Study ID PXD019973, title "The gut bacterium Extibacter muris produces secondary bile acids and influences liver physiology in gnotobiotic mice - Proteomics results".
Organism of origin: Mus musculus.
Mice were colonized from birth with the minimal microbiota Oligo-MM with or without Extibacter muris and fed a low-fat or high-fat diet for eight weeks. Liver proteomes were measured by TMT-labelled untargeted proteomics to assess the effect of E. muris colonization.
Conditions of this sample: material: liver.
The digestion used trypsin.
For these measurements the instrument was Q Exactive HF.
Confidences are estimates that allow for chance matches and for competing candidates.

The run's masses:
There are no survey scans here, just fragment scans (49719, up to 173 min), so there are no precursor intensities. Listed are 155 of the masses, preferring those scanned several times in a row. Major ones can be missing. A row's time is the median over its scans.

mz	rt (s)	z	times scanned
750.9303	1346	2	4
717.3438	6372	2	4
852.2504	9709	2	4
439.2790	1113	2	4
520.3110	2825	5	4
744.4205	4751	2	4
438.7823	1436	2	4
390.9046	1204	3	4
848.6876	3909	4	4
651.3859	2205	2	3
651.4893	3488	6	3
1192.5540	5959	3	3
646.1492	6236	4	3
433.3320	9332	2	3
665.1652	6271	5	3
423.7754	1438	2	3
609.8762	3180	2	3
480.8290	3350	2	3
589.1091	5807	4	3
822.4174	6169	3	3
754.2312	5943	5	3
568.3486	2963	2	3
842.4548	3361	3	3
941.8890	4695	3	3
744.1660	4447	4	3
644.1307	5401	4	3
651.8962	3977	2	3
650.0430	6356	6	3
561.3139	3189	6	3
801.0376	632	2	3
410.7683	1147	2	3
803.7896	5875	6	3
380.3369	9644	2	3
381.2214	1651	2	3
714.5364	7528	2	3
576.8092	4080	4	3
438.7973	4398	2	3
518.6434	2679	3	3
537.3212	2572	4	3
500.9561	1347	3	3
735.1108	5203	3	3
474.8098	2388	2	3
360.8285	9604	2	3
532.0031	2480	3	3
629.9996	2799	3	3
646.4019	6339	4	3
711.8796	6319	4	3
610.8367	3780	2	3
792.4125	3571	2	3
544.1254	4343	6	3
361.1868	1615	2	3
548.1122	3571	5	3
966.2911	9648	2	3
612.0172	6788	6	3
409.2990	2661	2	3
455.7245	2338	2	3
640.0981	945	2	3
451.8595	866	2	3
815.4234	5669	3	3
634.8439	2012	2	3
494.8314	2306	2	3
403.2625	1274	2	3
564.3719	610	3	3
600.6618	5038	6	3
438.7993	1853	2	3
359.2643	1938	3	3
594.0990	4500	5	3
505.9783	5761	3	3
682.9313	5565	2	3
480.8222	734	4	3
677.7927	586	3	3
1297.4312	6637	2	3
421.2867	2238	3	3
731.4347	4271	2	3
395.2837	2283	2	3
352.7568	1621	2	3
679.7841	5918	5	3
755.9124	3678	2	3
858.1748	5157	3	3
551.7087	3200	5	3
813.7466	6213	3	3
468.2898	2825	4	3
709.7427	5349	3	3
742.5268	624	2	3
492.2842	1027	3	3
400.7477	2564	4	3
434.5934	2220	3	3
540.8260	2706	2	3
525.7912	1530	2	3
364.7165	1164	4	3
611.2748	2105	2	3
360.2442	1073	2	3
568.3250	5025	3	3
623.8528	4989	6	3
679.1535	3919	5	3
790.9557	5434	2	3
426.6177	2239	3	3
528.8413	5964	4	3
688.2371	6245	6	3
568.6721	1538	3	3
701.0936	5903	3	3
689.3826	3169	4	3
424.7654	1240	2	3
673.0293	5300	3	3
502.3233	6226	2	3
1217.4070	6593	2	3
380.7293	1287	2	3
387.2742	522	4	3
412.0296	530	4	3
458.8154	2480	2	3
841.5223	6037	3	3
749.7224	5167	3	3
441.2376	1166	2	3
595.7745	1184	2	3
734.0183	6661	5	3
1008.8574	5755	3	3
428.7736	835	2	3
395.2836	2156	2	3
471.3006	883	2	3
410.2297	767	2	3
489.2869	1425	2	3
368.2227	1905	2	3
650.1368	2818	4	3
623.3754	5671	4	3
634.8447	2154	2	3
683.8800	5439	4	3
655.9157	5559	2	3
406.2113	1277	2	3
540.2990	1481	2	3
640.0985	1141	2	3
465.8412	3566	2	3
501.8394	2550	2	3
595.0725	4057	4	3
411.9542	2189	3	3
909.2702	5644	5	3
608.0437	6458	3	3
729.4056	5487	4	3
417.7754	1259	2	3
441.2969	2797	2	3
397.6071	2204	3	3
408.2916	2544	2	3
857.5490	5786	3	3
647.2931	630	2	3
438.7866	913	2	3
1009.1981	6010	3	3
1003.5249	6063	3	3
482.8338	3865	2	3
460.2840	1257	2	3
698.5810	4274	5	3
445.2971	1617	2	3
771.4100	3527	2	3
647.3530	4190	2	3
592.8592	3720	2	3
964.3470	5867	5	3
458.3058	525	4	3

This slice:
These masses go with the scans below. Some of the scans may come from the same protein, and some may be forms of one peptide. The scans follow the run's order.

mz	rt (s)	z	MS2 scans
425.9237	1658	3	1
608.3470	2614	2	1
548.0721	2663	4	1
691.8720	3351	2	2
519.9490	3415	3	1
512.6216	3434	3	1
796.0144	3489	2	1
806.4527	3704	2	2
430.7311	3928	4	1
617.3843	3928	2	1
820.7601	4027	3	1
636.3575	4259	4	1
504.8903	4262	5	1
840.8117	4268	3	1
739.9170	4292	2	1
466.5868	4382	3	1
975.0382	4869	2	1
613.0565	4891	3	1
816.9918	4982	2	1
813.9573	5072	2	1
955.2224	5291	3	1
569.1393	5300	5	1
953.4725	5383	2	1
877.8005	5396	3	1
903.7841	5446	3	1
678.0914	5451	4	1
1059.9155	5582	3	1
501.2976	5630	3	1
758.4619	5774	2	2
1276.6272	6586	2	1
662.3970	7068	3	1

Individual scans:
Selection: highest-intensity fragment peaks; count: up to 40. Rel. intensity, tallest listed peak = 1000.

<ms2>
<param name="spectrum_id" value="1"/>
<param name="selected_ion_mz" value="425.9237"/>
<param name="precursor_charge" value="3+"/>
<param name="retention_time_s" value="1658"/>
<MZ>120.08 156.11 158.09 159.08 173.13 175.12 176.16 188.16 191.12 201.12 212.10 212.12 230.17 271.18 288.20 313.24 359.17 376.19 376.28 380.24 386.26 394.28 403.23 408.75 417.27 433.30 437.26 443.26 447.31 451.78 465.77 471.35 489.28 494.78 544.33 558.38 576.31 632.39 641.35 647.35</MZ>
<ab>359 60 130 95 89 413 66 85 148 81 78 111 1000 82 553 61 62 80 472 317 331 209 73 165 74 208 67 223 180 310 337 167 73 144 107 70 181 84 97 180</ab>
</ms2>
Peak labels: y1 +R 175.12, y3 +NS 376.19, y4 +L 489.28, y5 +S 576.31, y6 +A 647.35, b2 +LK(+229.16) 471.35, b3 +S 558.38, y1-NH3 158.09, y3-NH3 359.17, tag ion 230.17
Proposed sequence: LK(+229.16)SAASLNSR
Conf.: 0.99
Protein: Serine protease 1 (PRSS1, P00760, Bos taurus), a common contaminant

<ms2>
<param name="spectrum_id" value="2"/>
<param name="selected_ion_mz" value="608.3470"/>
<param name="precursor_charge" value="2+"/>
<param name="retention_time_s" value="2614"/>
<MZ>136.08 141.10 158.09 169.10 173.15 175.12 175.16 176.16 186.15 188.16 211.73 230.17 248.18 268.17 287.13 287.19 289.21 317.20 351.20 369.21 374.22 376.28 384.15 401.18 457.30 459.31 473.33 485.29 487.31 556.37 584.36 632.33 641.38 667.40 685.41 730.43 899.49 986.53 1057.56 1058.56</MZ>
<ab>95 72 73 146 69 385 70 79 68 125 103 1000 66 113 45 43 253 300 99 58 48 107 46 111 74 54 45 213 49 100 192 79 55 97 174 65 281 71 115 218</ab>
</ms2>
Peak labels: y1 +R 175.12, y5 632.33, y8 +PAV 899.49, b1 +(+229.16)-S 317.20, b3 +PA 485.29, b4 +V 584.36, b5 +T 685.41, y1-NH3 158.09, y2-NH3 287.13, y3-NH3 401.18, b5-H2O 667.40, a1 289.21, a3 457.30, a4 556.37, int. PA-CO 141.10, int. PA 169.10, int. PAV 268.17, int. PAVT 369.21, tag ion 230.17
Proposed sequence: (+229.16)-SPAVTLNER
Conf.: 0.99
Protein: Bcl-2-associated transcription factor 1 (Bclaf1, Q8K019)

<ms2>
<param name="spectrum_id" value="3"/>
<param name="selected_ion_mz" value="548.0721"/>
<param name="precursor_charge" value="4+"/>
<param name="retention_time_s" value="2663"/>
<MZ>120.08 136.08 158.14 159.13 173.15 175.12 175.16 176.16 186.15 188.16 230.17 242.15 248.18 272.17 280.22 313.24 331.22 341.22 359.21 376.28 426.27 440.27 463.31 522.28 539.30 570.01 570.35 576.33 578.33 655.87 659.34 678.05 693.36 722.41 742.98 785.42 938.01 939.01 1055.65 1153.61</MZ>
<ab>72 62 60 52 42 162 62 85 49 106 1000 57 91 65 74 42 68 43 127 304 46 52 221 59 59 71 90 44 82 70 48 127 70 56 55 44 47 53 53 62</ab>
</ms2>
Peak labels: y1 +K(+229.16) 376.28, y2 +S 463.31, y3 +D 578.33, y4 +D 693.36, y7++ +PYK(+229.16) 655.87, b1 +(+229.16)-E 359.21, b2 +Y 522.28, b3++ +K(+229.16) 440.27, b8+++ 576.33, a1 331.22, immonium Y 136.08, tag ion 230.17
Proposed sequence: (+229.16)-EYK(+229.16)PYK(+229.16)DDSK(+229.16)
Conf.: 0.99
Protein: Bcl-2-associated transcription factor 1 (Bclaf1, Q8K019)

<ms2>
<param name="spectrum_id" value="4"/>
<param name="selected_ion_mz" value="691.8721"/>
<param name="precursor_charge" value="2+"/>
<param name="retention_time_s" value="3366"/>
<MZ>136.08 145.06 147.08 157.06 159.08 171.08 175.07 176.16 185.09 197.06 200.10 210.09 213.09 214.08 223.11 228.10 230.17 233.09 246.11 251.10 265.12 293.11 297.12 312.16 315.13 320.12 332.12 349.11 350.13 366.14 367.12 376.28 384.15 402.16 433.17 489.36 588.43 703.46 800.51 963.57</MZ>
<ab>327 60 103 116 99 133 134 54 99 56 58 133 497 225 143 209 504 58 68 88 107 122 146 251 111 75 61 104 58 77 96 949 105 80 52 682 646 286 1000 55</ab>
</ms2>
Peak labels: y1 +K(+229.16) 376.28, y2 +L 489.36, y3 +V 588.43, y4 +D 703.46, y5 +P 800.51, y6 +Y 963.57, b2 +SS 175.07, b2-H2O 157.06, b3-H2O 214.08, b4-H2O 315.13, b5-H2O 402.16, a2 147.08, int. SG 145.06, int. GT 159.08, int. PD-CO 185.09, int. PD 213.09, int. SY-CO 223.11, int. SGT-H2O 228.10, int. SY-H2O 233.09, int. SGT 246.11, int. SY 251.10, int. PDV 312.16, immonium Y 136.08, tag ion 230.17
Proposed sequence: SSGTSYPDVLK(+229.16)
Conf.: 0.99
Protein: Serine protease 1 (PRSS1, P00760, Bos taurus), a common contaminant

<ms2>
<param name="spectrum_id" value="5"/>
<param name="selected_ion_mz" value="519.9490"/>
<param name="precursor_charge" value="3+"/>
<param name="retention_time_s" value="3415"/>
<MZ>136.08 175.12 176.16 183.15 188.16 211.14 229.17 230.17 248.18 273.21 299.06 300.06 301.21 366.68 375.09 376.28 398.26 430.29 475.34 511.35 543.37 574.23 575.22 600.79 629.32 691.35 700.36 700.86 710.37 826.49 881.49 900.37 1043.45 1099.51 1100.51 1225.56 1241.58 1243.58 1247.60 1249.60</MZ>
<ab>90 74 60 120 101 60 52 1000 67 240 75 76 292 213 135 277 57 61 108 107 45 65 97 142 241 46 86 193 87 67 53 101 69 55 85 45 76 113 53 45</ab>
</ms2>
Peak labels: y1 +K(+229.16) 376.28, y4 +SSC(+57.02) 710.37, y9++ 629.32, b1 +(+229.16)-A 301.21, b2 +P 398.26, b3 +I 511.35, a1 273.21, tag ion 230.17
Proposed sequence: (+229.16)-APILSDSSC(+57.02)K(+229.16) and a sodium ion in place of a proton (+21.982 Da), position not fixed by the fragments
Conf.: 0.90
Protein: Serine protease 1 (PRSS1, P00760, Bos taurus), a common contaminant

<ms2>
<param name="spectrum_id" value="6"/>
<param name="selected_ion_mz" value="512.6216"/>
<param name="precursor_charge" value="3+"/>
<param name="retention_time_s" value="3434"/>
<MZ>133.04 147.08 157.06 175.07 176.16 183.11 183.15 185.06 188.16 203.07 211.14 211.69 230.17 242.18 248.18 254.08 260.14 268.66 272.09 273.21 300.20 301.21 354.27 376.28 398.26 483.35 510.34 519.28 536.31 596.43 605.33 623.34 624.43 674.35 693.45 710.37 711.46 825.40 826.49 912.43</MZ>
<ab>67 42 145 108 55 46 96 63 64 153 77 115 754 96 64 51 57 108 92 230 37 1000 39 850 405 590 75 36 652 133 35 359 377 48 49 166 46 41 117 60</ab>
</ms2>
Relative to scan 5, this peptide measures about 21.98 Da lighter. The peaks in common include that scan's b1, b2, y1 and y4.
Peak labels: y1 +K(+229.16) 376.28, y2 +C(+57.02) 536.31, y2++ 268.66, y3 +S 623.34, y4 +S 710.37, y5 +D 825.40, y6 +S 912.43, b1 +(+229.16)-A 301.21, b2 +P 398.26, b4 +IL 624.43, b5 +S 711.46, b6 +D 826.49, y2-NH3 519.28, y2-NH3++ 260.14, y3-H2O 605.33, b5-H2O 693.45, a1 273.21, a3 483.35, a4 596.43, int. SS-CO 147.08, int. SS-H2O 157.06, int. SS 175.07, int. PI-CO 183.15, int. SD-H2O 185.06, int. SD 203.07, int. PI 211.14, immonium C(cam) 133.04, tag ion 230.17
Proposed sequence: (+229.16)-APILSDSSC(+57.02)K(+229.16)
Conf.: 0.99
Protein: Serine protease 1 (PRSS1, P00760, Bos taurus), a common contaminant

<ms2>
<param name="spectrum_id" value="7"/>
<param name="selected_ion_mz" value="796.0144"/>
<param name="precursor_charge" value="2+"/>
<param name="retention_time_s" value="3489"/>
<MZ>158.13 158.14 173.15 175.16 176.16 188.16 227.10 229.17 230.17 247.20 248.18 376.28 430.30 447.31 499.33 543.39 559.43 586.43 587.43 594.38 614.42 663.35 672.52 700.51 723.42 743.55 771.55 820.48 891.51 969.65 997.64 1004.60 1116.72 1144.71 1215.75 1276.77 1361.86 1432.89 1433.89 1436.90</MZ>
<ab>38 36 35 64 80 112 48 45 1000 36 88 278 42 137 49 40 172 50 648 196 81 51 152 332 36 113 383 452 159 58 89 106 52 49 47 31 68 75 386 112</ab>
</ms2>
Peak labels: y1 +K(+229.16) 376.28, y2 +A 447.31, y3 +F 594.38, y4 +E 723.42, y5 +P 820.48, y6 +A 891.51, y7 +L 1004.60, b1 +(+229.16)-K(+229.16) 587.43, b2 +L 700.51, b3 +A 771.55, b5 +PE 997.64, b5++ 499.33, b6 +F 1144.71, b7 +A 1215.75, a1 559.43, a2 672.52, a3 743.55, a5 969.65, a6 1116.72, int. PE 227.10, tag ion 230.17
Proposed sequence: (+229.16)-K(+229.16)LAPEFAK(+229.16)
Conf.: 0.99
Protein: Peroxiredoxin-6 (Prdx6, O08709)

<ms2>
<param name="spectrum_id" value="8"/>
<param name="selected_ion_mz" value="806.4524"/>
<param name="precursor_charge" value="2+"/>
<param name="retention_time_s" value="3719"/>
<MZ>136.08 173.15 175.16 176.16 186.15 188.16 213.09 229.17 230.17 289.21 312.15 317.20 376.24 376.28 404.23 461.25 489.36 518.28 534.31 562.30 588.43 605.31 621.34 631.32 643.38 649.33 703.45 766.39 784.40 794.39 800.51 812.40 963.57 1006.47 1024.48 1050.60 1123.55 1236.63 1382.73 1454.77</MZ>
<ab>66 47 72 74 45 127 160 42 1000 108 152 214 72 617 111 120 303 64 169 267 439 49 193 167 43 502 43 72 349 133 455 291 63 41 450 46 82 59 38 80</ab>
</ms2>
Compared with scan 4, the neutral mass is about 229.16 Da heavier. Shared peaks include scan 4's y1, y2, y3, y4, y5 and y6. Moved by the same mass: scan 4's b2 to 404.23.
Peak labels: y1 +K(+229.16) 376.28, y2 +L 489.36, y3 +V 588.43, y4 +D 703.45, y5 +P 800.51, y6 +Y 963.57, y7 +S 1050.60, b1 +(+229.16)-S 317.20, b2 +S 404.23, b3 +G 461.25, b4 +T 562.30, b5 +S 649.33, b6 +Y 812.40, b8 +PD 1024.48, b9 +V 1123.55, b10 +L 1236.63, b5-H2O 631.32, b6-H2O 794.39, b8-H2O 1006.47, a1 289.21, a2 376.24, a4 534.31, a5 621.34, a6 784.40, int. PD 213.09, int. PDV 312.15, immonium Y 136.08, tag ion 230.17
Proposed sequence: (+229.16)-SSGTSYPDVLK(+229.16)
Conf.: 0.99
Protein: Serine protease 1 (PRSS1, P00760, Bos taurus), a common contaminant

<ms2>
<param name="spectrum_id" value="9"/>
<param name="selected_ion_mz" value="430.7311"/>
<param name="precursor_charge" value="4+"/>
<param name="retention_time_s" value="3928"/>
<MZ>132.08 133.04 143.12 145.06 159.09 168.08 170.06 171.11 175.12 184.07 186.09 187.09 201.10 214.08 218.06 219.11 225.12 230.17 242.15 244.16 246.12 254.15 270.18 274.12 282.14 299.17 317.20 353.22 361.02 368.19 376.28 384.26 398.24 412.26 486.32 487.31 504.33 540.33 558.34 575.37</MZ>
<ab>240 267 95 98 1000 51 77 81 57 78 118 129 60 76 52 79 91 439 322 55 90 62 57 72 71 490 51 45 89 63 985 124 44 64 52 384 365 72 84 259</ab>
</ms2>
Peak labels: y1 +K(+229.16) 376.28, y2 +Q 504.33, y3 +A 575.37, b2 +LQ 242.15, b3 +G 299.17, b4 +I 412.26, y2-H2O 486.32, y2-NH3 487.31, y2-NH3++ 244.16, y3-NH3 558.34, b2-NH3 225.12, b3-NH3 282.14, a4 384.26, int. GI-CO 143.12, int. GS 145.06, int. GI 171.11, int. QG 186.09, int. GC(+57.02) 218.06, int. SW-CO 246.12, int. GIV 270.18, int. SW 274.12, int. QGIV 398.24, immonium C(cam) 133.04, immonium W 159.09, tag ion 230.17
Proposed sequence: LQGIVSWGSGC(+57.02)AQK(+229.16)
Conf.: 0.90
Protein: Serine protease 1 (PRSS1, P00760, Bos taurus), a common contaminant

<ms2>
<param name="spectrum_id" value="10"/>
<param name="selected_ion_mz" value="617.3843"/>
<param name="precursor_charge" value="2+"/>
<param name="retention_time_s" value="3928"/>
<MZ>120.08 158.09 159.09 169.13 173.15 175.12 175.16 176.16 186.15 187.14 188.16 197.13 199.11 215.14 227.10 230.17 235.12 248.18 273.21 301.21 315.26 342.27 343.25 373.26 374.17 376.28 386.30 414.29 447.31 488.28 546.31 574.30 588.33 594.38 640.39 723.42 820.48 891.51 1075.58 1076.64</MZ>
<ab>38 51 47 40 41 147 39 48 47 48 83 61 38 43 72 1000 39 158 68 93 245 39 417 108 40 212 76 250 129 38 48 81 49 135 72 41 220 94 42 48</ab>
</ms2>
Against scan 7, this peptide measures about 357.26 Da lighter. Shared peaks include scan 7's y1, y2, y3, y4, y5 and y6. Shifted by that mass: that scan's b2 to 343.25 (b1 here), b3 to 414.29 (b2 here), b5 to 640.39 (b4 here).
Peak labels: y1 +K(+229.16) 376.28, y2 +A 447.31, y3 +F 594.38, y4 +E 723.42, y5 +P 820.48, y6 +A 891.51, b1 +(+229.16)-L 343.25, b2 +A 414.29, b4 +PE 640.39, a1 315.26, a2 386.30, int. PE-CO 199.11, int. PE 227.10, int. PEF 374.17, immonium F 120.08, tag ion 230.17
Proposed sequence: (+229.16)-LAPEFAK(+229.16)
Conf.: 0.99
Protein: Peroxiredoxin-6 (Prdx6, O08709)

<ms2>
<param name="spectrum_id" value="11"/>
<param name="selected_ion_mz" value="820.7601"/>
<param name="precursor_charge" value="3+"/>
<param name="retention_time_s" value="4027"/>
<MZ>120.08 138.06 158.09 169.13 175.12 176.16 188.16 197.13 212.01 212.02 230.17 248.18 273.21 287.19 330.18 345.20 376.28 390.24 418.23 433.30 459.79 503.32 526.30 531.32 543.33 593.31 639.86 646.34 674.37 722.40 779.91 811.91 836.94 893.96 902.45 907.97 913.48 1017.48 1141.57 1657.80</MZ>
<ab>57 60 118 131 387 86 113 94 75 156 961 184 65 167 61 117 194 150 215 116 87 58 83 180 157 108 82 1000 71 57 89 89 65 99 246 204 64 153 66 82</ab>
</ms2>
Peak labels: y1 +R 175.12, y5 543.33, y6 +M 674.37, y8 +NN 902.45, y9 +D 1017.48, y14++ 907.97, b1 +(+229.16)-G 287.19, b2 +M 418.23, b3 +L 531.32, b4 +D 646.34, b9++ 722.40, b10++ +D 779.91, b11++ +N 836.94, b12++ +N 893.96, y1-NH3 158.09, y3-NH3 330.18, y5-NH3 526.30, a2 390.24, a3 503.32, int. PV-CO 169.13, int. PV 197.13, int. PVEK(+229.16)DD 913.48, tag ion 230.17
Proposed sequence: (+229.16)-GMLDPVEK(+229.16)DDNNMPVTAR
Conf.: 0.99
Protein: Peroxiredoxin-6 (Prdx6, O08709)

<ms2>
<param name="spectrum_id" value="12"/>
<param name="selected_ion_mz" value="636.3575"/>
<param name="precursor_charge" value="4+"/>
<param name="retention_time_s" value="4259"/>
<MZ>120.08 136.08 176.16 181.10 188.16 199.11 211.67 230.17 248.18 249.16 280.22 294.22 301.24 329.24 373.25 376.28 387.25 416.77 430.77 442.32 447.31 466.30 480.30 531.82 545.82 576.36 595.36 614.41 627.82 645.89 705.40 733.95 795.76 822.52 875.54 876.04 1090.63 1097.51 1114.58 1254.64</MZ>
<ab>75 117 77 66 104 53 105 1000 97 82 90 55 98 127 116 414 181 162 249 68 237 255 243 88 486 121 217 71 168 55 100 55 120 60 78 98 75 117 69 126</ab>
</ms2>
Peak labels: y1 +K(+229.16) 376.28, y2 +A 447.31, y3 +E 576.36, y4 +E 705.40, y9 1254.64, y9++ 627.82, b1++ +(+229.16)-K(+229.16) 294.22, b3++ +GE 387.25, b4++ +S 430.77, b5++ +V 480.30, b6 +M 1090.63, b6++ 545.82, b7++ +V 595.36, int. PT-H2O 181.10, int. PT 199.11, tag ion 230.17
Proposed sequence: (+229.16)-K(+229.16)GESVMVVPTLSEEEAK(+229.16), carrying a sodium ion in place of a proton (+21.982 Da) at an undetermined site
Conf.: 0.90
Protein: Peroxiredoxin-6 (Prdx6, O08709)

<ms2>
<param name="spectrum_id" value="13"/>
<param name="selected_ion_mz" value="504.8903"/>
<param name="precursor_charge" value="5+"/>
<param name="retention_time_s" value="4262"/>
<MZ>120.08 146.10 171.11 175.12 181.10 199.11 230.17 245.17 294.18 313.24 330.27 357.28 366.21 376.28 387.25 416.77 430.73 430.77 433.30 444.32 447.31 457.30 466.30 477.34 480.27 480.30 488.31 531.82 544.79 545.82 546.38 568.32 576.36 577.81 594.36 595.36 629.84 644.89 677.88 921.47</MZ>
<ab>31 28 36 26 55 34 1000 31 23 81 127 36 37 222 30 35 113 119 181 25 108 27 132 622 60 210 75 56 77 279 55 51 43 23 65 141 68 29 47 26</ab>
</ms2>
Relative to scan 12, the neutral mass is about 21.99 Da lighter. Shared peaks include scan 12's b3++, b4++, b5++, b6++, b7++, y1, y2 and y3.
Peak labels: y1 +K(+229.16) 376.28, y2 +A 447.31, y3 +E 576.36, y6 +SEE 921.47, b3++ +(+229.16)-K(+229.16)GE 387.25, b4++ +S 430.77, b5++ +V 480.30, b6++ +M 545.82, b7++ +V 595.36, b8++ +V 644.89, tag ion 230.17
Proposed sequence: (+229.16)-K(+229.16)GESVMVVPTLSEEEAK(+229.16)
Conf.: 0.99
Protein: Peroxiredoxin-6 (Prdx6, O08709)

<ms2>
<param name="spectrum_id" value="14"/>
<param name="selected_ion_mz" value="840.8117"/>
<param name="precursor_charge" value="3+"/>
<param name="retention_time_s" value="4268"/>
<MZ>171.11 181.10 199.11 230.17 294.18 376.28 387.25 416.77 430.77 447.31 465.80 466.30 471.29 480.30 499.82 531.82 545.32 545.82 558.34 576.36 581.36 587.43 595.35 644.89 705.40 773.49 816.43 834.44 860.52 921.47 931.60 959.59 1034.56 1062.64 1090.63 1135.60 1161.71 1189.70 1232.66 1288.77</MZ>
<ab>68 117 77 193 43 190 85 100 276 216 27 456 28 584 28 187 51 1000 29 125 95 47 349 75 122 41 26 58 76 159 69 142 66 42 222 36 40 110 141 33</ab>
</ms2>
Same neutral mass as scan 13, at another charge and at about the same time. Recurring here: scan 13's b5++, b6++, b7++, b8++, y1, y2, y3 and y6.
Peak labels: y1 +K(+229.16) 376.28, y2 +A 447.31, y3 +E 576.36, y4 +E 705.40, y5 +E 834.44, y6 +S 921.47, y7 +L 1034.56, y8 +T 1135.60, y9 +P 1232.66, b1 +(+229.16)-K(+229.16) 587.43, b3 +GE 773.49, b3++ 387.25, b4 +S 860.52, b4++ 430.77, b5 +V 959.59, b5++ 480.30, b6 +M 1090.63, b6++ 545.82, b7 +V 1189.70, b7++ 595.35, b8 +V 1288.77, b8++ 644.89, y3-H2O 558.34, y5-H2O 816.43, b5-H2O++ 471.29, a5 931.60, a6 1062.64, a7 1161.71, int. PT-CO 171.11, int. PT-H2O 181.10, int. PT 199.11, tag ion 230.17
Proposed sequence: (+229.16)-K(+229.16)GESVMVVPTLSEEEAK(+229.16)
Conf.: 0.99
Protein: Peroxiredoxin-6 (Prdx6, O08709)

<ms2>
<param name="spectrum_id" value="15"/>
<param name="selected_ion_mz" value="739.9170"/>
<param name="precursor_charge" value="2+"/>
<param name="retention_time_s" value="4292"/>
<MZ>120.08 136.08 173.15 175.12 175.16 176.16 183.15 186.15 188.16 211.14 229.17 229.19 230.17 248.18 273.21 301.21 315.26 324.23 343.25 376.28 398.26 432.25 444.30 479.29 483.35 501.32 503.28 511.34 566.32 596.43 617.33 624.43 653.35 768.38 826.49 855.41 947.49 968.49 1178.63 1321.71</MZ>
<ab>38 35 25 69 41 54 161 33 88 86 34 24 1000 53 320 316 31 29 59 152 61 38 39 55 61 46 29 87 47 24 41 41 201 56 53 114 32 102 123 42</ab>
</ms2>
Relative to scan 6, this peptide measures about 57.02 Da lighter. Shared peaks include that scan's b1, b2, b4, b6 and y1. Moved by the same mass: that scan's y2 to 479.29, y3 to 566.32, y4 to 653.35, y5 to 768.38, y6 to 855.41.
Peak labels: y1 +K(+229.16) 376.28, y2 +C 479.29, y3 +S 566.32, y4 +S 653.35, y5 +D 768.38, y6 +S 855.41, y7 +L 968.49, y9 +PI 1178.63, b1 +(+229.16)-A 301.21, b2 +P 398.26, b3 +I 511.34, b4 +L 624.43, b6 +SD 826.49, a1 273.21, a3 483.35, a4 596.43, int. PI-CO 183.15, int. PI 211.14, int. PIL 324.23, tag ion 230.17
Proposed sequence: (+229.16)-APILSDSSCK(+229.16)
Conf.: 0.99
Protein: Serine protease 1 (PRSS1, P00760, Bos taurus), a common contaminant

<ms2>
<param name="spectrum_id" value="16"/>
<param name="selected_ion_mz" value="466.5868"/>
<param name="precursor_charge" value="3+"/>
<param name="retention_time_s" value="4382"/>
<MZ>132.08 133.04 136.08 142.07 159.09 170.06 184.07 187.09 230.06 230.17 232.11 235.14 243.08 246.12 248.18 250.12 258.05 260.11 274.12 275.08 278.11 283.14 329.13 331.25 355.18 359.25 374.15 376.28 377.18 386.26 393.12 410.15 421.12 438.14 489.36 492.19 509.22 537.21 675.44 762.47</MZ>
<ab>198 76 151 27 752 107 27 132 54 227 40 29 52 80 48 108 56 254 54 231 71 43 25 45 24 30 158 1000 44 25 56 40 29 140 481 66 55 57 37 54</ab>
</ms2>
Peak labels: y1 +K(+229.16) 376.28, y2 +I 489.36, y3 +W 675.44, y4 +S 762.47, b2 +VC(+57.02) 260.11, b3 +N 374.15, b4 +Y 537.21, y1-NH3 359.25, a2 232.11, a4 509.22, int. SW-CO 246.12, int. NY-CO 250.12, int. SW 274.12, int. C(+57.02)N 275.08, int. NY 278.11, int. NYV 377.18, int. C(+57.02)NY 438.14, immonium C(cam) 133.04, immonium Y 136.08, immonium W 159.09, tag ion 230.17
Proposed sequence: VC(+57.02)NYVSWIK(+229.16)
Conf.: 0.99
Protein: Serine protease 1 (PRSS1, P00760, Bos taurus), a common contaminant

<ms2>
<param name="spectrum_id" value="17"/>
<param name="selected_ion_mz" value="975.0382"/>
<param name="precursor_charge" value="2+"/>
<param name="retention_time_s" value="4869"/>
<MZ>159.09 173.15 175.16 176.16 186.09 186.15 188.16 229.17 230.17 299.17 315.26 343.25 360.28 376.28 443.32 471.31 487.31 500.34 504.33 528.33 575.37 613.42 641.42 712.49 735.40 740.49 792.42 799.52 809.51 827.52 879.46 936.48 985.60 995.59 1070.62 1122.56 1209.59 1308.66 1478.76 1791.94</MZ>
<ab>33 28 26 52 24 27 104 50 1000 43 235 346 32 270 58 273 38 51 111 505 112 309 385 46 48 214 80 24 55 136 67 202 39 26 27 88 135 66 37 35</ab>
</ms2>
Against scan 9, the neutral mass is about 229.17 Da heavier. Recurring here: that scan's y1, y2 and y3. Moved by the same mass: that scan's b2 to 471.31, b3 to 528.33, b4 to 641.42.
Peak labels: y1 +K(+229.16) 376.28, y2 +Q 504.33, y3 +A 575.37, y4 +C(+57.02) 735.40, y5 +G 792.42, y6 +S 879.46, y7 +G 936.48, y8 +W 1122.56, y9 +S 1209.59, y10 +V 1308.66, y12 +GI 1478.76, b1 +(+229.16)-L 343.25, b2 +Q 471.31, b3 +G 528.33, b4 +I 641.42, b5 +V 740.49, b6 +S 827.52, b8 +WG 1070.62, y2-NH3 487.31, b6-H2O 809.51, b7-H2O 995.59, a1 315.26, a2 443.32, a3 500.34, a4 613.42, a5 712.49, a6 799.52, int. QG 186.09, int. QGI 299.17, immonium W 159.09, tag ion 230.17
Proposed sequence: (+229.16)-LQGIVSWGSGC(+57.02)AQK(+229.16)
Conf.: 0.99
Protein: Serine protease 1 (PRSS1, P00760, Bos taurus), a common contaminant

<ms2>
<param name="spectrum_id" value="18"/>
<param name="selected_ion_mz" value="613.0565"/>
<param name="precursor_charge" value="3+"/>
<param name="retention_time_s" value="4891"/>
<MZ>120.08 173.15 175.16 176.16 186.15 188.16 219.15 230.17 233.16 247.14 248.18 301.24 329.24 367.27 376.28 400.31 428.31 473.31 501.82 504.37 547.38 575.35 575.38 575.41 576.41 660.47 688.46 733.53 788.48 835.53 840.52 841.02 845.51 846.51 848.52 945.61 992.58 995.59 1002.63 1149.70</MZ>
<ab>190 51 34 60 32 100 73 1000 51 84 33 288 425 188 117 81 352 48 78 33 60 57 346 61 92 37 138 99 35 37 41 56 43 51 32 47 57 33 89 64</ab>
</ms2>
Peak labels: y1 +K(+229.16) 376.28, y2 +K(+229.16) 733.53, y2++ 367.27, y4 +PD 945.61, y4++ 473.31, y5 +G 1002.63, y5++ 501.82, y6 +F 1149.70, y6++ 575.35, b1 +(+229.16)-V 329.24, b2 +V 428.31, b3 +F 575.38, b4 +I 688.46, b5 +F 835.53, a1 301.24, a2 400.31, a3 547.38, a4 660.47, int. VF-CO 219.15, int. VF 247.14, immonium F 120.08, tag ion 230.17
Proposed sequence: (+229.16)-VVFIFGPDK(+229.16)K(+229.16)
Conf.: 0.99
Protein: Peroxiredoxin-6 (Prdx6, O08709)

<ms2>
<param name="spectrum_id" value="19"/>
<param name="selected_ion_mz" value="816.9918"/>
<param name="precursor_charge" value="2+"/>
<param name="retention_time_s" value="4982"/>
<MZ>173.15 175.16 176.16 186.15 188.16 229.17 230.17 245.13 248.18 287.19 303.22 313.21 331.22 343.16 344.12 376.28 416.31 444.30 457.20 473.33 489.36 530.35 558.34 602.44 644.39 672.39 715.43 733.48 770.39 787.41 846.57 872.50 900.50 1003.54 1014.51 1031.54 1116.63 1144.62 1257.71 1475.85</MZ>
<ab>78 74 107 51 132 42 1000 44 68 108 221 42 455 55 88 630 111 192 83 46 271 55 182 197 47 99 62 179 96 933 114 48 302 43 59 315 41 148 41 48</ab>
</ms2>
Peak labels: y1 +K(+229.16) 376.28, y2 +I 489.36, y3 +L 602.44, y4 +M 733.48, y5 +I 846.57, b1 +(+229.16)-T 331.22, b2 +L 444.30, b3 +N 558.34, b4 +N 672.39, b5 +D 787.41, b6 +I 900.50, b7 +M 1031.54, b8 +L 1144.62, b9 +I 1257.71, b5-NH3 770.39, b7-NH3 1014.51, a1 303.22, a2 416.31, a3 530.35, a4 644.39, a6 872.50, a7 1003.54, a8 1116.63, int. IM 245.13, int. NDI 343.16, int. NND 344.12, int. LNND 457.20, tag ion 230.17
Proposed sequence: (+229.16)-TLNNDIMLIK(+229.16)
Conf.: 0.99
Protein: Serine protease 1 (PRSS1, P00760, Bos taurus) (or a close relative), a common contaminant

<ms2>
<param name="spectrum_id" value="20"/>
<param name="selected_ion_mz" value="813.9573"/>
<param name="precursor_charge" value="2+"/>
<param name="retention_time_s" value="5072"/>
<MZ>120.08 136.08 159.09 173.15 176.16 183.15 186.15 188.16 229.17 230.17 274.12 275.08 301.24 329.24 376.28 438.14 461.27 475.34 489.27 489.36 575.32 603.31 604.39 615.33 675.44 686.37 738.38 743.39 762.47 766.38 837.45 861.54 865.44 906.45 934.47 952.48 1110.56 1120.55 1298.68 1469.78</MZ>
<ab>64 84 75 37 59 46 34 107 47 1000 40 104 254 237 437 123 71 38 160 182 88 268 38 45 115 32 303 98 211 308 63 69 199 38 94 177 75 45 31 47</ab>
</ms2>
Compared with scan 16, the neutral mass is about 229.16 Da heavier. Shared peaks include that scan's y1, y2, y3 and y4. Shifted by that mass: that scan's b2 to 489.27, b3 to 603.31, b4 to 766.38.
Peak labels: y1 +K(+229.16) 376.28, y2 +I 489.36, y3 +W 675.44, y4 +S 762.47, y5 +V 861.54, y8 +C(+57.02)NY 1298.68, b1 +(+229.16)-V 329.24, b2 +C(+57.02) 489.27, b3 +N 603.31, b4 +Y 766.38, b5 +V 865.44, b6 +S 952.48, b6-H2O 934.47, b7-H2O 1120.55, a1 301.24, a2 461.27, a3 575.32, a4 738.38, a5 837.45, int. SW 274.12, int. C(+57.02)N 275.08, int. C(+57.02)NY 438.14, immonium Y 136.08, immonium W 159.09, tag ion 230.17
Proposed sequence: (+229.16)-VC(+57.02)NYVSWIK(+229.16)
Conf.: 0.99
Protein: Serine protease 1 (PRSS1, P00760, Bos taurus), a common contaminant

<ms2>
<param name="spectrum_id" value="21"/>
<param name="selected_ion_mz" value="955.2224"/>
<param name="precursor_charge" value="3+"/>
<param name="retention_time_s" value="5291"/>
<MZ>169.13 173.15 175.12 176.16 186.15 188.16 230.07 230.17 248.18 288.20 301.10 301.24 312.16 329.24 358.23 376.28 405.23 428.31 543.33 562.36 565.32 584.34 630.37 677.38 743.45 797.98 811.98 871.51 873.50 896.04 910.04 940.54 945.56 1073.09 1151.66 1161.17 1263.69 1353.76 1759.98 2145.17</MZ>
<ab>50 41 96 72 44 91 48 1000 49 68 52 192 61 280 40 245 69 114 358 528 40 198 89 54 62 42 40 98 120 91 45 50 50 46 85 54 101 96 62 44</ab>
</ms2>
Peak labels: -
Proposed sequence: not identified

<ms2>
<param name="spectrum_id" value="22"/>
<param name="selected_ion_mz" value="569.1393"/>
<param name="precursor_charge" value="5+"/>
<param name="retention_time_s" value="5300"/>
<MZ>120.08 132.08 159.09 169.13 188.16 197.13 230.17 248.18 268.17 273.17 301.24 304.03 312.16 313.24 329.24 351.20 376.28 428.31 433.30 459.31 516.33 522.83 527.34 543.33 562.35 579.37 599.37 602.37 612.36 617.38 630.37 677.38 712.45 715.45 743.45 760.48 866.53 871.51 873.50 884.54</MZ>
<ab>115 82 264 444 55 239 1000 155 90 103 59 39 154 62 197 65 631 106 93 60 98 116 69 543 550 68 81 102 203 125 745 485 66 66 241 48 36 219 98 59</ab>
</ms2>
Peak labels: y1 +K(+229.16) 376.28, y2 +W 562.35, y3 +D 677.38, y5 +PV 873.50, b1 +(+229.16)-V 329.24, b2 +V 428.31, b3 +D 543.33, b4 +S 630.37, b5 +L 743.45, b6 +Q 871.51, y2-NH3++ 273.17, b4-H2O 612.36, a1 301.24, a4 602.37, a5 715.45, int. PV-CO 169.13, int. PV 197.13, int. PVA 268.17, int. PVD 312.16, int. TK(+229.16) 459.31, int. GTK(+229.16) 516.33, int. TGTK(+229.16) 617.38, immonium W 159.09, tag ion 230.17
Proposed sequence: (+229.16)-VVDSLQLTGTK(+229.16)PVATPVDWK(+229.16)
Conf.: 0.99
Protein: Peroxiredoxin-6 (Prdx6, O08709)

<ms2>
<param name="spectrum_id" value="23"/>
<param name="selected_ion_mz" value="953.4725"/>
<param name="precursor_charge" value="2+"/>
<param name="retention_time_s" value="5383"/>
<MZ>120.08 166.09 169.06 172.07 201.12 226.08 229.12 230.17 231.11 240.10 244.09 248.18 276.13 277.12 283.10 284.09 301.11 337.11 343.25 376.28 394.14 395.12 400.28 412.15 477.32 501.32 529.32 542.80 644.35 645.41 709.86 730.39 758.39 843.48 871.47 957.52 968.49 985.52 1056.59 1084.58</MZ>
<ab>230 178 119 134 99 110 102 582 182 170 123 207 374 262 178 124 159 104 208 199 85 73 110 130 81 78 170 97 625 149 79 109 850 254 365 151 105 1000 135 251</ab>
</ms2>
Peak labels: y1 +F 166.09, b1 +(+229.16)-L 343.25, b2 +G 400.28, b3 +E 529.32, b4 +D 644.35, b5 +N 758.39, b6 +I 871.47, b7 +N 985.52, b8 +V 1084.58, y2-H2O 276.13, y2-NH3 277.12, b7-NH3 968.49, a3 501.32, a5 730.39, a6 843.48, a7 957.52, a8 1056.59, int. GN 172.07, int. VE-CO 201.12, int. NE-H2O 226.08, int. VE 229.12, int. NE 244.09, int. EGN-H2O 283.10, int. EGN 301.11, immonium F 120.08, tag ion 230.17
Proposed sequence: (+229.16)-LGEDNINVVEGNEQF
Conf.: 0.99
Protein: Serine protease 1 (PRSS1, P00760, Bos taurus), a common contaminant

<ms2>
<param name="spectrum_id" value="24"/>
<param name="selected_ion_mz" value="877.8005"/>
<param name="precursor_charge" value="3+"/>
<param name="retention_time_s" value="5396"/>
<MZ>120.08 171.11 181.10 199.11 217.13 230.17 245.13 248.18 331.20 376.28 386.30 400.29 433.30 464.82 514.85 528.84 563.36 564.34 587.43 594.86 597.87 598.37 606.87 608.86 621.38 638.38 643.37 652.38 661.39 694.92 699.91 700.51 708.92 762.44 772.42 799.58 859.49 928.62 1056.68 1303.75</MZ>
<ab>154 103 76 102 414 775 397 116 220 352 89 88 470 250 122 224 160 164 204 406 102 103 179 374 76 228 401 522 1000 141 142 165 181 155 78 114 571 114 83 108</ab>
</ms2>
Peak labels: y1 +K(+229.16) 376.28, b1 +(+229.16)-K(+229.16) 587.43, b4 +ELV 928.62, b4++ 464.82, b5 +Q 1056.68, b5++ 528.84, b6++ +C(+57.02) 608.86, immonium F 120.08, tag ion 230.17
Proposed sequence: (+229.16)-K(+229.16)ELVQC(+57.02)M(+15.99)GSFQDGVAEK(+229.16) as its M+2 isotope
Conf.: 0.40
Could also be: (+229.16)-K(+229.16)ELVQC(+57.02)M(+15.99)GSFQ(+0.98)DGVAEK(+229.16) as its M+1 isotope (0.15)
Protein: Dynein axonemal heavy chain 5 (Dnah5, Q8VHE6), if the peptide is right

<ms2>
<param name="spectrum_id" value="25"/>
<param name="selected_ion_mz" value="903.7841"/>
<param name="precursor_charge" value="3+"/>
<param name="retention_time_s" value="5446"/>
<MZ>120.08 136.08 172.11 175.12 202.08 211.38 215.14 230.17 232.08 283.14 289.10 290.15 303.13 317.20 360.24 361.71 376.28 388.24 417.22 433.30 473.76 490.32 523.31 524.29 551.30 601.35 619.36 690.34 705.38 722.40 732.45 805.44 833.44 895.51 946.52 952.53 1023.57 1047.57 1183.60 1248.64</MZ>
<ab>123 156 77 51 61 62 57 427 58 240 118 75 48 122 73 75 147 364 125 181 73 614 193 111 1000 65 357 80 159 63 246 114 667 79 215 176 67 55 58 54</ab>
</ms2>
Peak labels: y1 +K(+229.16) 376.28, y2 +G 433.30, y3 +G 490.32, y4 +E 619.36, y5 +L 732.45, y6 +Y 895.51, y7 +G 952.53, y8 +A 1023.57, y9 +C(+57.02) 1183.60, b1 +(+229.16)-S 317.20, b2 +A 388.24, b3 +Y 551.30, b5 +PG 705.38, b6 +Q 833.44, b7 +I 946.52, b8 +T 1047.57, b10 +SN 1248.64, y4-H2O 601.35, a2 360.24, a3 523.31, a6 805.44, int. SN 202.08, int. IT 215.14, int. C(+57.02)A 232.08, int. PGQ 283.14, int. C(+57.02)AG 289.10, int. TSN 303.13, immonium F 120.08, immonium Y 136.08, tag ion 230.17
Proposed sequence: (+229.16)-SAYPGQITSNMFC(+57.02)AGYLEGGK(+229.16)
Conf.: 0.99
Protein: Serine protease 1 (PRSS1, P00760, Bos taurus), a common contaminant

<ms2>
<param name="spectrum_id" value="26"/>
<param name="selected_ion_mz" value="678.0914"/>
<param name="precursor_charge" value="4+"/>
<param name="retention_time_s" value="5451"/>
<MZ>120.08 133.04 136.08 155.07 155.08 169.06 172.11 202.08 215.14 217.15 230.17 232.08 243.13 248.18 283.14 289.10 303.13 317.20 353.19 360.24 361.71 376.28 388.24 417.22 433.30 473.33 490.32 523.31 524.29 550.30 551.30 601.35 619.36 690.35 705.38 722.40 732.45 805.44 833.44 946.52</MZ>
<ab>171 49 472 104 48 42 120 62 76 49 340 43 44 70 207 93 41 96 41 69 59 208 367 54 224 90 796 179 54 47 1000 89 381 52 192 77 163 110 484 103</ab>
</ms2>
The same neutral mass as scan 25, at another charge and at about the same time. Recurring here: that scan's b5, b6, b7, y1, y2, y3, y4 and y5.
Peak labels: y1 +K(+229.16) 376.28, y2 +G 433.30, y2++ 217.15, y3 +G 490.32, y4 +E 619.36, y5 +L 732.45, b1 +(+229.16)-S 317.20, b2 +A 388.24, b3 +Y 551.30, b5 +PG 705.38, b6 +Q 833.44, b7 +I 946.52, y4-H2O 601.35, a2 360.24, a3 523.31, a6 805.44, int. PG 155.08, int. SN 202.08, int. IT 215.14, int. C(+57.02)A 232.08, int. LE 243.13, int. PGQ 283.14, int. C(+57.02)AG 289.10, int. TSN 303.13, immonium F 120.08, immonium C(cam) 133.04, immonium Y 136.08, tag ion 230.17
Proposed sequence: (+229.16)-SAYPGQITSNMFC(+57.02)AGYLEGGK(+229.16)
Conf.: 0.99
Protein: Serine protease 1 (PRSS1, P00760, Bos taurus), a common contaminant

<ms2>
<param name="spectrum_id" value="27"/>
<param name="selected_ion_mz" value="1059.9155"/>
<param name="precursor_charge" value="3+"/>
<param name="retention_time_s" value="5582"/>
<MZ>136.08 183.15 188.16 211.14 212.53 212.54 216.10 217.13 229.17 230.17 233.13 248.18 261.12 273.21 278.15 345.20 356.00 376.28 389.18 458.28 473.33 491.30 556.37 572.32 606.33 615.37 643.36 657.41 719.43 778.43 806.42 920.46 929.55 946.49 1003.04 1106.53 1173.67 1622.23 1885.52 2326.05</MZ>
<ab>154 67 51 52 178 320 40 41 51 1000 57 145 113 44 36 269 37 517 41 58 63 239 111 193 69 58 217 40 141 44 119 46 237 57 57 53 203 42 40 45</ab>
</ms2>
Peak labels: y1 +K(+229.16) 376.28, y2 +D 491.30, y3 +D 606.33, y6 +PII 929.55, y8 +PF 1173.67, b1 +(+229.16)-D 345.20, b2 +I 458.28, b3 +N 572.32, b4 +A 643.36, b5 +Y 806.42, b6 +N 920.46, b8 +GE 1106.53, b13++ 946.49, b14++ +L 1003.04, a4 615.37, a5 778.43, int. LP-CO 183.15, int. LP 211.14, immonium Y 136.08, tag ion 230.17
Proposed sequence: (+229.16)-DINAYNGETPTEK(+229.16)LPFPIIDDK(+229.16)
Conf.: 0.99
Protein: Peroxiredoxin-6 (Prdx6, O08709)

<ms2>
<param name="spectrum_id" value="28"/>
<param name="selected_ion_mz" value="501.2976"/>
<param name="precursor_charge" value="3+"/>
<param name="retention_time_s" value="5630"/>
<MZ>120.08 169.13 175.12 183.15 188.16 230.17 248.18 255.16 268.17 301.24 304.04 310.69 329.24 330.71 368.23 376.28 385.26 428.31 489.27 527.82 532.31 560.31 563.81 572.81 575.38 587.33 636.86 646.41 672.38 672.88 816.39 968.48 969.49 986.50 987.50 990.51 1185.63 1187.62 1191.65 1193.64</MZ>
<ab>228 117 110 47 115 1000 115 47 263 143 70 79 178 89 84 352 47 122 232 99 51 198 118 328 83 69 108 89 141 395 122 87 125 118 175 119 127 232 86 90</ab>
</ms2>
Against scan 18, this peptide measures about 335.28 Da lighter. The peaks in common include that scan's b1, b2, b3 and y1.
Peak labels: y1 +K(+229.16) 376.28, y8++ 587.33, b1 +(+229.16)-V 329.24, b2 +V 428.31, b3 +F 575.38, a1 301.24, immonium F 120.08, tag ion 230.17
Proposed sequence: (+229.16)-VVFIFGPDK(+229.16) plus a sodium ion in place of a proton (+21.982 Da), site not determined
Conf.: 0.90
Protein: Peroxiredoxin-6 (Prdx6, O08709)

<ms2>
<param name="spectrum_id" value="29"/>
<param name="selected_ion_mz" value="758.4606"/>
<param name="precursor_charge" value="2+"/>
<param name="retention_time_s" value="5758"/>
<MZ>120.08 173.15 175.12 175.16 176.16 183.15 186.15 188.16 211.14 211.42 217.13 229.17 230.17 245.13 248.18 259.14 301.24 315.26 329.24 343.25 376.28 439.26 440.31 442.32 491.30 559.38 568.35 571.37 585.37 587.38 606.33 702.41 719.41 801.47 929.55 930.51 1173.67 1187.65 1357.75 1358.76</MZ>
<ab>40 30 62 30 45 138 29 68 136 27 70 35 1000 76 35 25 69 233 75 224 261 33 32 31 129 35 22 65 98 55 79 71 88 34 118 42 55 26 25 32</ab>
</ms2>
Relative to scan 27, this peptide measures about 1661.82 Da lighter. The peaks in common include that scan's y1, y2, y3, y6 and y8.
Peak labels: y1 +K(+229.16) 376.28, y2 +D 491.30, y3 +D 606.33, y4 +I 719.41, y6 +PI 929.55, y8 +PF 1173.67, b1 +(+229.16)-L 343.25, b2 +P 440.31, b3 +F 587.38, a1 315.26, a3 559.38, int. PIID 439.26, int. PFPII 568.35, immonium F 120.08, tag ion 230.17
Proposed sequence: (+229.16)-LPFPIIDDK(+229.16)
Conf.: 0.99
Protein: Peroxiredoxin-6 (Prdx6, O08709)
Another precursor seems to contribute: (+229.16)-VLEMVEPLVTR, charge 2, m/z 757.94; its peaks: y1 175.12, b2 442.32, b3 571.37, y5 585.37, b4 702.41, b5 801.47, b6 930.51

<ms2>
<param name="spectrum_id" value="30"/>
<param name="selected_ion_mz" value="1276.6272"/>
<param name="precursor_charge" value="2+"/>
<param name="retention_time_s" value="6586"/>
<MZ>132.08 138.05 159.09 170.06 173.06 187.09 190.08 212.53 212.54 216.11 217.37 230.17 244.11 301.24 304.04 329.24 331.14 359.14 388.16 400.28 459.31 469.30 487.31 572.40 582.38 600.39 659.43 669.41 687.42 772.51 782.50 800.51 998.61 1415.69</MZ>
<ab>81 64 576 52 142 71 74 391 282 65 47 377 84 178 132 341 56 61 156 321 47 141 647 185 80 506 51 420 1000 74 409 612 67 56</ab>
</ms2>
Peak labels: b1 +(+229.16)-V 329.24, b2 +A 400.28, b3 +S 487.31, b4 +I 600.39, b5 +S 687.42, b6 +L 800.51, b8 +PT 998.61, y2-H2O 244.11, y4-H2O 388.16, b3-H2O 469.30, b4-H2O 582.38, b5-H2O 669.41, b6-H2O 782.50, a1 301.24, a3 459.31, a4 572.40, a5 659.43, a6 772.51, int. SGW 331.14, immonium W 159.09, tag ion 230.17
Proposed sequence: (+229.16)-VASISLPTSC(+57.02)ASAGTQC(+57.02)LISGWG
Conf.: 0.90
Protein: Serine protease 1 (PRSS1, P00760, Bos taurus), a common contaminant

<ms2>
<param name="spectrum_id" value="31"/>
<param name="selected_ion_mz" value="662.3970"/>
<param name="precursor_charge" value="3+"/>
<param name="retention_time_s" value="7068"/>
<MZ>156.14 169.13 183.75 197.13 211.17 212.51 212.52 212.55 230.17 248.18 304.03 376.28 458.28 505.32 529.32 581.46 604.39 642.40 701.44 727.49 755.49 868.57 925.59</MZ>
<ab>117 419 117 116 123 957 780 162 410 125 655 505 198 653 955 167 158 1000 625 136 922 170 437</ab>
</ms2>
Peak labels: y1 +K(+229.16) 376.28, y2 +E 505.32, y3 +V 604.39, y4 +P 701.44, b2 +(+229.16)-DL 458.28, b3 +A 529.32, b4 +I 642.40, b5 +L 755.49, b6 +L 868.57, b7 +G 925.59, a5 727.49, int. PV-CO 169.13, int. PV 197.13, tag ion 230.17
Proposed sequence: (+229.16)-DLAILLGMLDPVEK(+229.16)
Conf.: 0.99
Protein: Peroxiredoxin-6 (Prdx6, O08709)

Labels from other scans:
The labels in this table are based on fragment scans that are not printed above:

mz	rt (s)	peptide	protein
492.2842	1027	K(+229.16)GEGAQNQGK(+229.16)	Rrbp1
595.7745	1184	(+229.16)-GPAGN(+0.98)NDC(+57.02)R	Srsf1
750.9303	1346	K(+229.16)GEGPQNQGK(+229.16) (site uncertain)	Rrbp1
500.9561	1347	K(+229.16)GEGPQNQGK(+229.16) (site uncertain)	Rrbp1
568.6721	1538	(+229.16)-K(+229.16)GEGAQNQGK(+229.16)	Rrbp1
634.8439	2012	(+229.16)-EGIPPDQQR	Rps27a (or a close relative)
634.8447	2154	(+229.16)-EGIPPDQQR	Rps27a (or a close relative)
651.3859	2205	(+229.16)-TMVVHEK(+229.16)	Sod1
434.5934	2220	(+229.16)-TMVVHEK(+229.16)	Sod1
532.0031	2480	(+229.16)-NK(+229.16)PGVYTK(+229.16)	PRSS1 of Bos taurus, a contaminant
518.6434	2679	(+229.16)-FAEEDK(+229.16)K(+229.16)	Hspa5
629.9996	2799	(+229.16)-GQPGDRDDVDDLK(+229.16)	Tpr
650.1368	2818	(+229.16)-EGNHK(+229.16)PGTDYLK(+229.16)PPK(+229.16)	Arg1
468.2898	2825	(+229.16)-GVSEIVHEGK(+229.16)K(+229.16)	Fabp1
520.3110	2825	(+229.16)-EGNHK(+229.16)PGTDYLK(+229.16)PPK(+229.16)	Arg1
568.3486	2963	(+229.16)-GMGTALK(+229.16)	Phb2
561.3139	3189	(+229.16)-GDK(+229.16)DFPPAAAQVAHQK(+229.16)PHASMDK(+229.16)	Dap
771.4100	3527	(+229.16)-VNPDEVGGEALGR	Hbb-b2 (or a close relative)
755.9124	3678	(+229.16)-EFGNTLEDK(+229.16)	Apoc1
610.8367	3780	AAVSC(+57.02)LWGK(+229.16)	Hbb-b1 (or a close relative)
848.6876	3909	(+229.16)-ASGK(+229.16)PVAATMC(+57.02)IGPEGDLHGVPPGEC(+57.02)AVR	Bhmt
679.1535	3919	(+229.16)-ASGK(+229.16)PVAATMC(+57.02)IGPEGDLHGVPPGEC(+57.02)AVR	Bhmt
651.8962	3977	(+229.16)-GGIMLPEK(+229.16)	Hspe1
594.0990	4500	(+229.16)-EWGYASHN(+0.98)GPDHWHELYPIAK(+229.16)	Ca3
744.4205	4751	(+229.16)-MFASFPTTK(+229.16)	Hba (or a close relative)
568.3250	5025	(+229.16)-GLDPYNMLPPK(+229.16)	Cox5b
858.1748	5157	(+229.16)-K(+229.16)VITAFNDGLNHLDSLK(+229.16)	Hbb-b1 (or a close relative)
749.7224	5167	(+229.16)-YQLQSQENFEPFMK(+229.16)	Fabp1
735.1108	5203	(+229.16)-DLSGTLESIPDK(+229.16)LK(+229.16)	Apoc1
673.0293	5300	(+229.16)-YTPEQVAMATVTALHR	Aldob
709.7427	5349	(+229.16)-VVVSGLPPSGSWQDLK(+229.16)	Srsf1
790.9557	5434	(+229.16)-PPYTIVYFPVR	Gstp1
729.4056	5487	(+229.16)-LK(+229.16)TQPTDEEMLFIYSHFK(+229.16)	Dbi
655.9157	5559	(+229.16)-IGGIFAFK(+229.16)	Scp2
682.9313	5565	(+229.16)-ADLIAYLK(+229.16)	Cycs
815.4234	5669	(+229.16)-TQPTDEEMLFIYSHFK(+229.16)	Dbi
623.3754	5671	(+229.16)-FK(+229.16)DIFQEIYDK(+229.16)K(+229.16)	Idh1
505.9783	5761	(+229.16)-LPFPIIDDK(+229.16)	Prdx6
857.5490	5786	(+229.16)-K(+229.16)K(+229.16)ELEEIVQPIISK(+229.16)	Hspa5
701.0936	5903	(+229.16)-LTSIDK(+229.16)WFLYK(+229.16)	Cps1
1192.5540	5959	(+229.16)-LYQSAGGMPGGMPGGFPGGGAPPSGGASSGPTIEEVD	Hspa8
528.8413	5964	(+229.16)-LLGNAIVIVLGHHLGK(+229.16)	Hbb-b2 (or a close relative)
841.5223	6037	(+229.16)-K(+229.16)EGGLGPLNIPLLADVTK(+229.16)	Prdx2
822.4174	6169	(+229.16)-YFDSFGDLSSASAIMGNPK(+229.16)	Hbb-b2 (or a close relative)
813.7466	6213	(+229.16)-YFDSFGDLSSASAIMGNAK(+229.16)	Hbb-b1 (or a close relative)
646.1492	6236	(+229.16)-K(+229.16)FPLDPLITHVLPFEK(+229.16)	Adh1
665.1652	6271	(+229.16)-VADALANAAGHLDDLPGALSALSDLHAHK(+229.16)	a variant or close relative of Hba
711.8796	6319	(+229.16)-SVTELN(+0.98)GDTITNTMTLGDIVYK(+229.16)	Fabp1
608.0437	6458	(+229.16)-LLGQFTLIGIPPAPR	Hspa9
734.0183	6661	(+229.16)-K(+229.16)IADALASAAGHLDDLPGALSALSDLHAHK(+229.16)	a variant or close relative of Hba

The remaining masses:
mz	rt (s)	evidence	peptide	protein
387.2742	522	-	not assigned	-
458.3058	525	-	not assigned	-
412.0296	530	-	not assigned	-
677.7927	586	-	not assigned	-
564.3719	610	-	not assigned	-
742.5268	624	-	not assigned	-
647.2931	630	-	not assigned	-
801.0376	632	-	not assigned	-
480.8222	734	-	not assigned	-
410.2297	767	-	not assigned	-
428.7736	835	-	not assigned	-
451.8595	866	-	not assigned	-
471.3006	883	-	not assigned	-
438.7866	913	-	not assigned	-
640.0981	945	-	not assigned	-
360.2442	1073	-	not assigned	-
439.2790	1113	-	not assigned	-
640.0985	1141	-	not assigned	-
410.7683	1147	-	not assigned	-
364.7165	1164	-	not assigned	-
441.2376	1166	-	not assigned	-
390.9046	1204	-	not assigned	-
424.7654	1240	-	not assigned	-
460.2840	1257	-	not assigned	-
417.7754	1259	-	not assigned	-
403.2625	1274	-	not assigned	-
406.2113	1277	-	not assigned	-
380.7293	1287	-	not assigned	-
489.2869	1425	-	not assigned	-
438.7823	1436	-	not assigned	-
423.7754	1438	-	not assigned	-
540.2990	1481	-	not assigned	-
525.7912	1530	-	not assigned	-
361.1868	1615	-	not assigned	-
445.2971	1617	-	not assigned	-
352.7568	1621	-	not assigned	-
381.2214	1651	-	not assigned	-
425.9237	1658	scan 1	LK(+229.16)SAASLNSR	PRSS1 of Bos taurus, a contaminant
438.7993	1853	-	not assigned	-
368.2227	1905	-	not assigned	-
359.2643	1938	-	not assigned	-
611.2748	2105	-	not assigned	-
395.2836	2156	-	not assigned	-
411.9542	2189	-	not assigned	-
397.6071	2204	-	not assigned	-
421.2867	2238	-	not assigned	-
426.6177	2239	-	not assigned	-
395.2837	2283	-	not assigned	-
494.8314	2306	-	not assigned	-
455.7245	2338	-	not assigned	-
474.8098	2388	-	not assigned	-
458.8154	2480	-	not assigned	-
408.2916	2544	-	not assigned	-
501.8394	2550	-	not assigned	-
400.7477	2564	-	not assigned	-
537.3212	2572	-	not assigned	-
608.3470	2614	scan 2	(+229.16)-SPAVTLNER	Bclaf1
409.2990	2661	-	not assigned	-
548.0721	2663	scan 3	(+229.16)-EYK(+229.16)PYK(+229.16)DDSK(+229.16)	Bclaf1
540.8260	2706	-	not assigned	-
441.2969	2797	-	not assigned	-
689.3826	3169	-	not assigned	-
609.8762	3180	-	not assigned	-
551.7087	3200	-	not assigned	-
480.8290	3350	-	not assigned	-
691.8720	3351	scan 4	SSGTSYPDVLK(+229.16)	PRSS1 of Bos taurus, a contaminant
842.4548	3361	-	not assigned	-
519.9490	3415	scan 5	(+229.16)-APILSDSSC(+57.02)K(+229.16) with a sodium ion in place of a proton (+21.982 Da) (unlocalised)	PRSS1 of Bos taurus, a contaminant
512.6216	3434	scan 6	(+229.16)-APILSDSSC(+57.02)K(+229.16)	PRSS1 of Bos taurus, a contaminant
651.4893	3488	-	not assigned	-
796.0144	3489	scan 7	(+229.16)-K(+229.16)LAPEFAK(+229.16)	Prdx6
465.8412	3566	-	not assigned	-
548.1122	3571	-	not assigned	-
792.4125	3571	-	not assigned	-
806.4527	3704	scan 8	(+229.16)-SSGTSYPDVLK(+229.16)	PRSS1 of Bos taurus, a contaminant
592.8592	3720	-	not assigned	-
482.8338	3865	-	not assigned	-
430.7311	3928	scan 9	LQGIVSWGSGC(+57.02)AQK(+229.16)	PRSS1 of Bos taurus, a contaminant
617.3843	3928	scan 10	(+229.16)-LAPEFAK(+229.16)	Prdx6
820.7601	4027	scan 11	(+229.16)-GMLDPVEK(+229.16)DDNNMPVTAR	Prdx6
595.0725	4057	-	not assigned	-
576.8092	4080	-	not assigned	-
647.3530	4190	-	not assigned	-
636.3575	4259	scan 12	(+229.16)-K(+229.16)GESVMVVPTLSEEEAK(+229.16) with a sodium ion in place of a proton (+21.982 Da); the site is not settled	Prdx6
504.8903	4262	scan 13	(+229.16)-K(+229.16)GESVMVVPTLSEEEAK(+229.16)	Prdx6
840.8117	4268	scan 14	(+229.16)-K(+229.16)GESVMVVPTLSEEEAK(+229.16)	Prdx6
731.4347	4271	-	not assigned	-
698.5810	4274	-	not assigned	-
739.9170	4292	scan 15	(+229.16)-APILSDSSCK(+229.16)	PRSS1 of Bos taurus, a contaminant
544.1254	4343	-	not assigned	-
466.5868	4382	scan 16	VC(+57.02)NYVSWIK(+229.16)	PRSS1 of Bos taurus, a contaminant
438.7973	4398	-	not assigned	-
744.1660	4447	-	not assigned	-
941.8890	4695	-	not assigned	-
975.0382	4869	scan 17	(+229.16)-LQGIVSWGSGC(+57.02)AQK(+229.16)	PRSS1 of Bos taurus, a contaminant
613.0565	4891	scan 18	(+229.16)-VVFIFGPDK(+229.16)K(+229.16)	Prdx6
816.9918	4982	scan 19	(+229.16)-TLNNDIMLIK(+229.16)	PRSS1 of Bos taurus (or a close relative), a contaminant
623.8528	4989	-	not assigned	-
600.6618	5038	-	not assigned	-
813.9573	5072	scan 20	(+229.16)-VC(+57.02)NYVSWIK(+229.16)	PRSS1 of Bos taurus, a contaminant
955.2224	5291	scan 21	not assigned	-
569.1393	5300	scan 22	(+229.16)-VVDSLQLTGTK(+229.16)PVATPVDWK(+229.16)	Prdx6
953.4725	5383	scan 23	(+229.16)-LGEDNINVVEGNEQF	PRSS1 of Bos taurus, a contaminant
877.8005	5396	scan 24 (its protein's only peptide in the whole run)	(+229.16)-K(+229.16)ELVQC(+57.02)M(+15.99)GSFQDGVAEK(+229.16) as its M+2 isotope (only a guess)	Dnah5, if the peptide is right (rests on one peptide)
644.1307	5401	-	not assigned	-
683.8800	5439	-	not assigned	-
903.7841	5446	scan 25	(+229.16)-SAYPGQITSNMFC(+57.02)AGYLEGGK(+229.16)	PRSS1 of Bos taurus, a contaminant
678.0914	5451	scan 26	(+229.16)-SAYPGQITSNMFC(+57.02)AGYLEGGK(+229.16)	PRSS1 of Bos taurus, a contaminant
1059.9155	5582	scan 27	(+229.16)-DINAYNGETPTEK(+229.16)LPFPIIDDK(+229.16)	Prdx6
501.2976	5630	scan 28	(+229.16)-VVFIFGPDK(+229.16) with a sodium ion in place of a proton (+21.982 Da); the site is not settled	Prdx6
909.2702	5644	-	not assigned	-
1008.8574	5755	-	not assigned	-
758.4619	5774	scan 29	(+229.16)-LPFPIIDDK(+229.16)	Prdx6
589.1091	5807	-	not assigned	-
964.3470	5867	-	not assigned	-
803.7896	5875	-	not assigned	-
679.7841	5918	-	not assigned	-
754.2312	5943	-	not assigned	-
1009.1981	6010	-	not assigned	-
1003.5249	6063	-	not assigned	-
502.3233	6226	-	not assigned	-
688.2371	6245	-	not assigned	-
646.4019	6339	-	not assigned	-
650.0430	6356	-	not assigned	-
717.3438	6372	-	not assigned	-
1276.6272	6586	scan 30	(+229.16)-VASISLPTSC(+57.02)ASAGTQC(+57.02)LISGWG	PRSS1 of Bos taurus, a contaminant
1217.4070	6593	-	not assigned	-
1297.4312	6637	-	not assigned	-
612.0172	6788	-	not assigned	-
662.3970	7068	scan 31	(+229.16)-DLAILLGMLDPVEK(+229.16)	Prdx6
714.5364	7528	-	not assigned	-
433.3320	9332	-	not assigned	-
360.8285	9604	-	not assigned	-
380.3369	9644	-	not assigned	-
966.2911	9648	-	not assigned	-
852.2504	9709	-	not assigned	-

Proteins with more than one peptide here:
- Scans 1, 4, 5, 6, 8, 9, 15, 16, 17, 19, 20, 23, 25, 26 and 30: 9 peptides of Serine protease 1 (PRSS1, P00760, Bos taurus), a common contaminant. These scans cover residues 73-87, 103-145, 149-159, 163-193, 210-223 and 232-240 of its 246 residues. 1 of the peptides could also come from a close relative.
- Scans 2 and 3: 2 peptides of Bcl-2-associated transcription factor 1 (Bclaf1, Q8K019). These scans cover residues 621-629 and 730-739 of its 919 residues.
- Scans 7, 10, 11, 12, 13, 14, 18, 22, 27, 28, 29 and 31: 10 peptides of Peroxiredoxin-6 (Prdx6, O08709). These scans cover residues 56-63, 85-106, 109-142 and 163-199 of its 224 residues.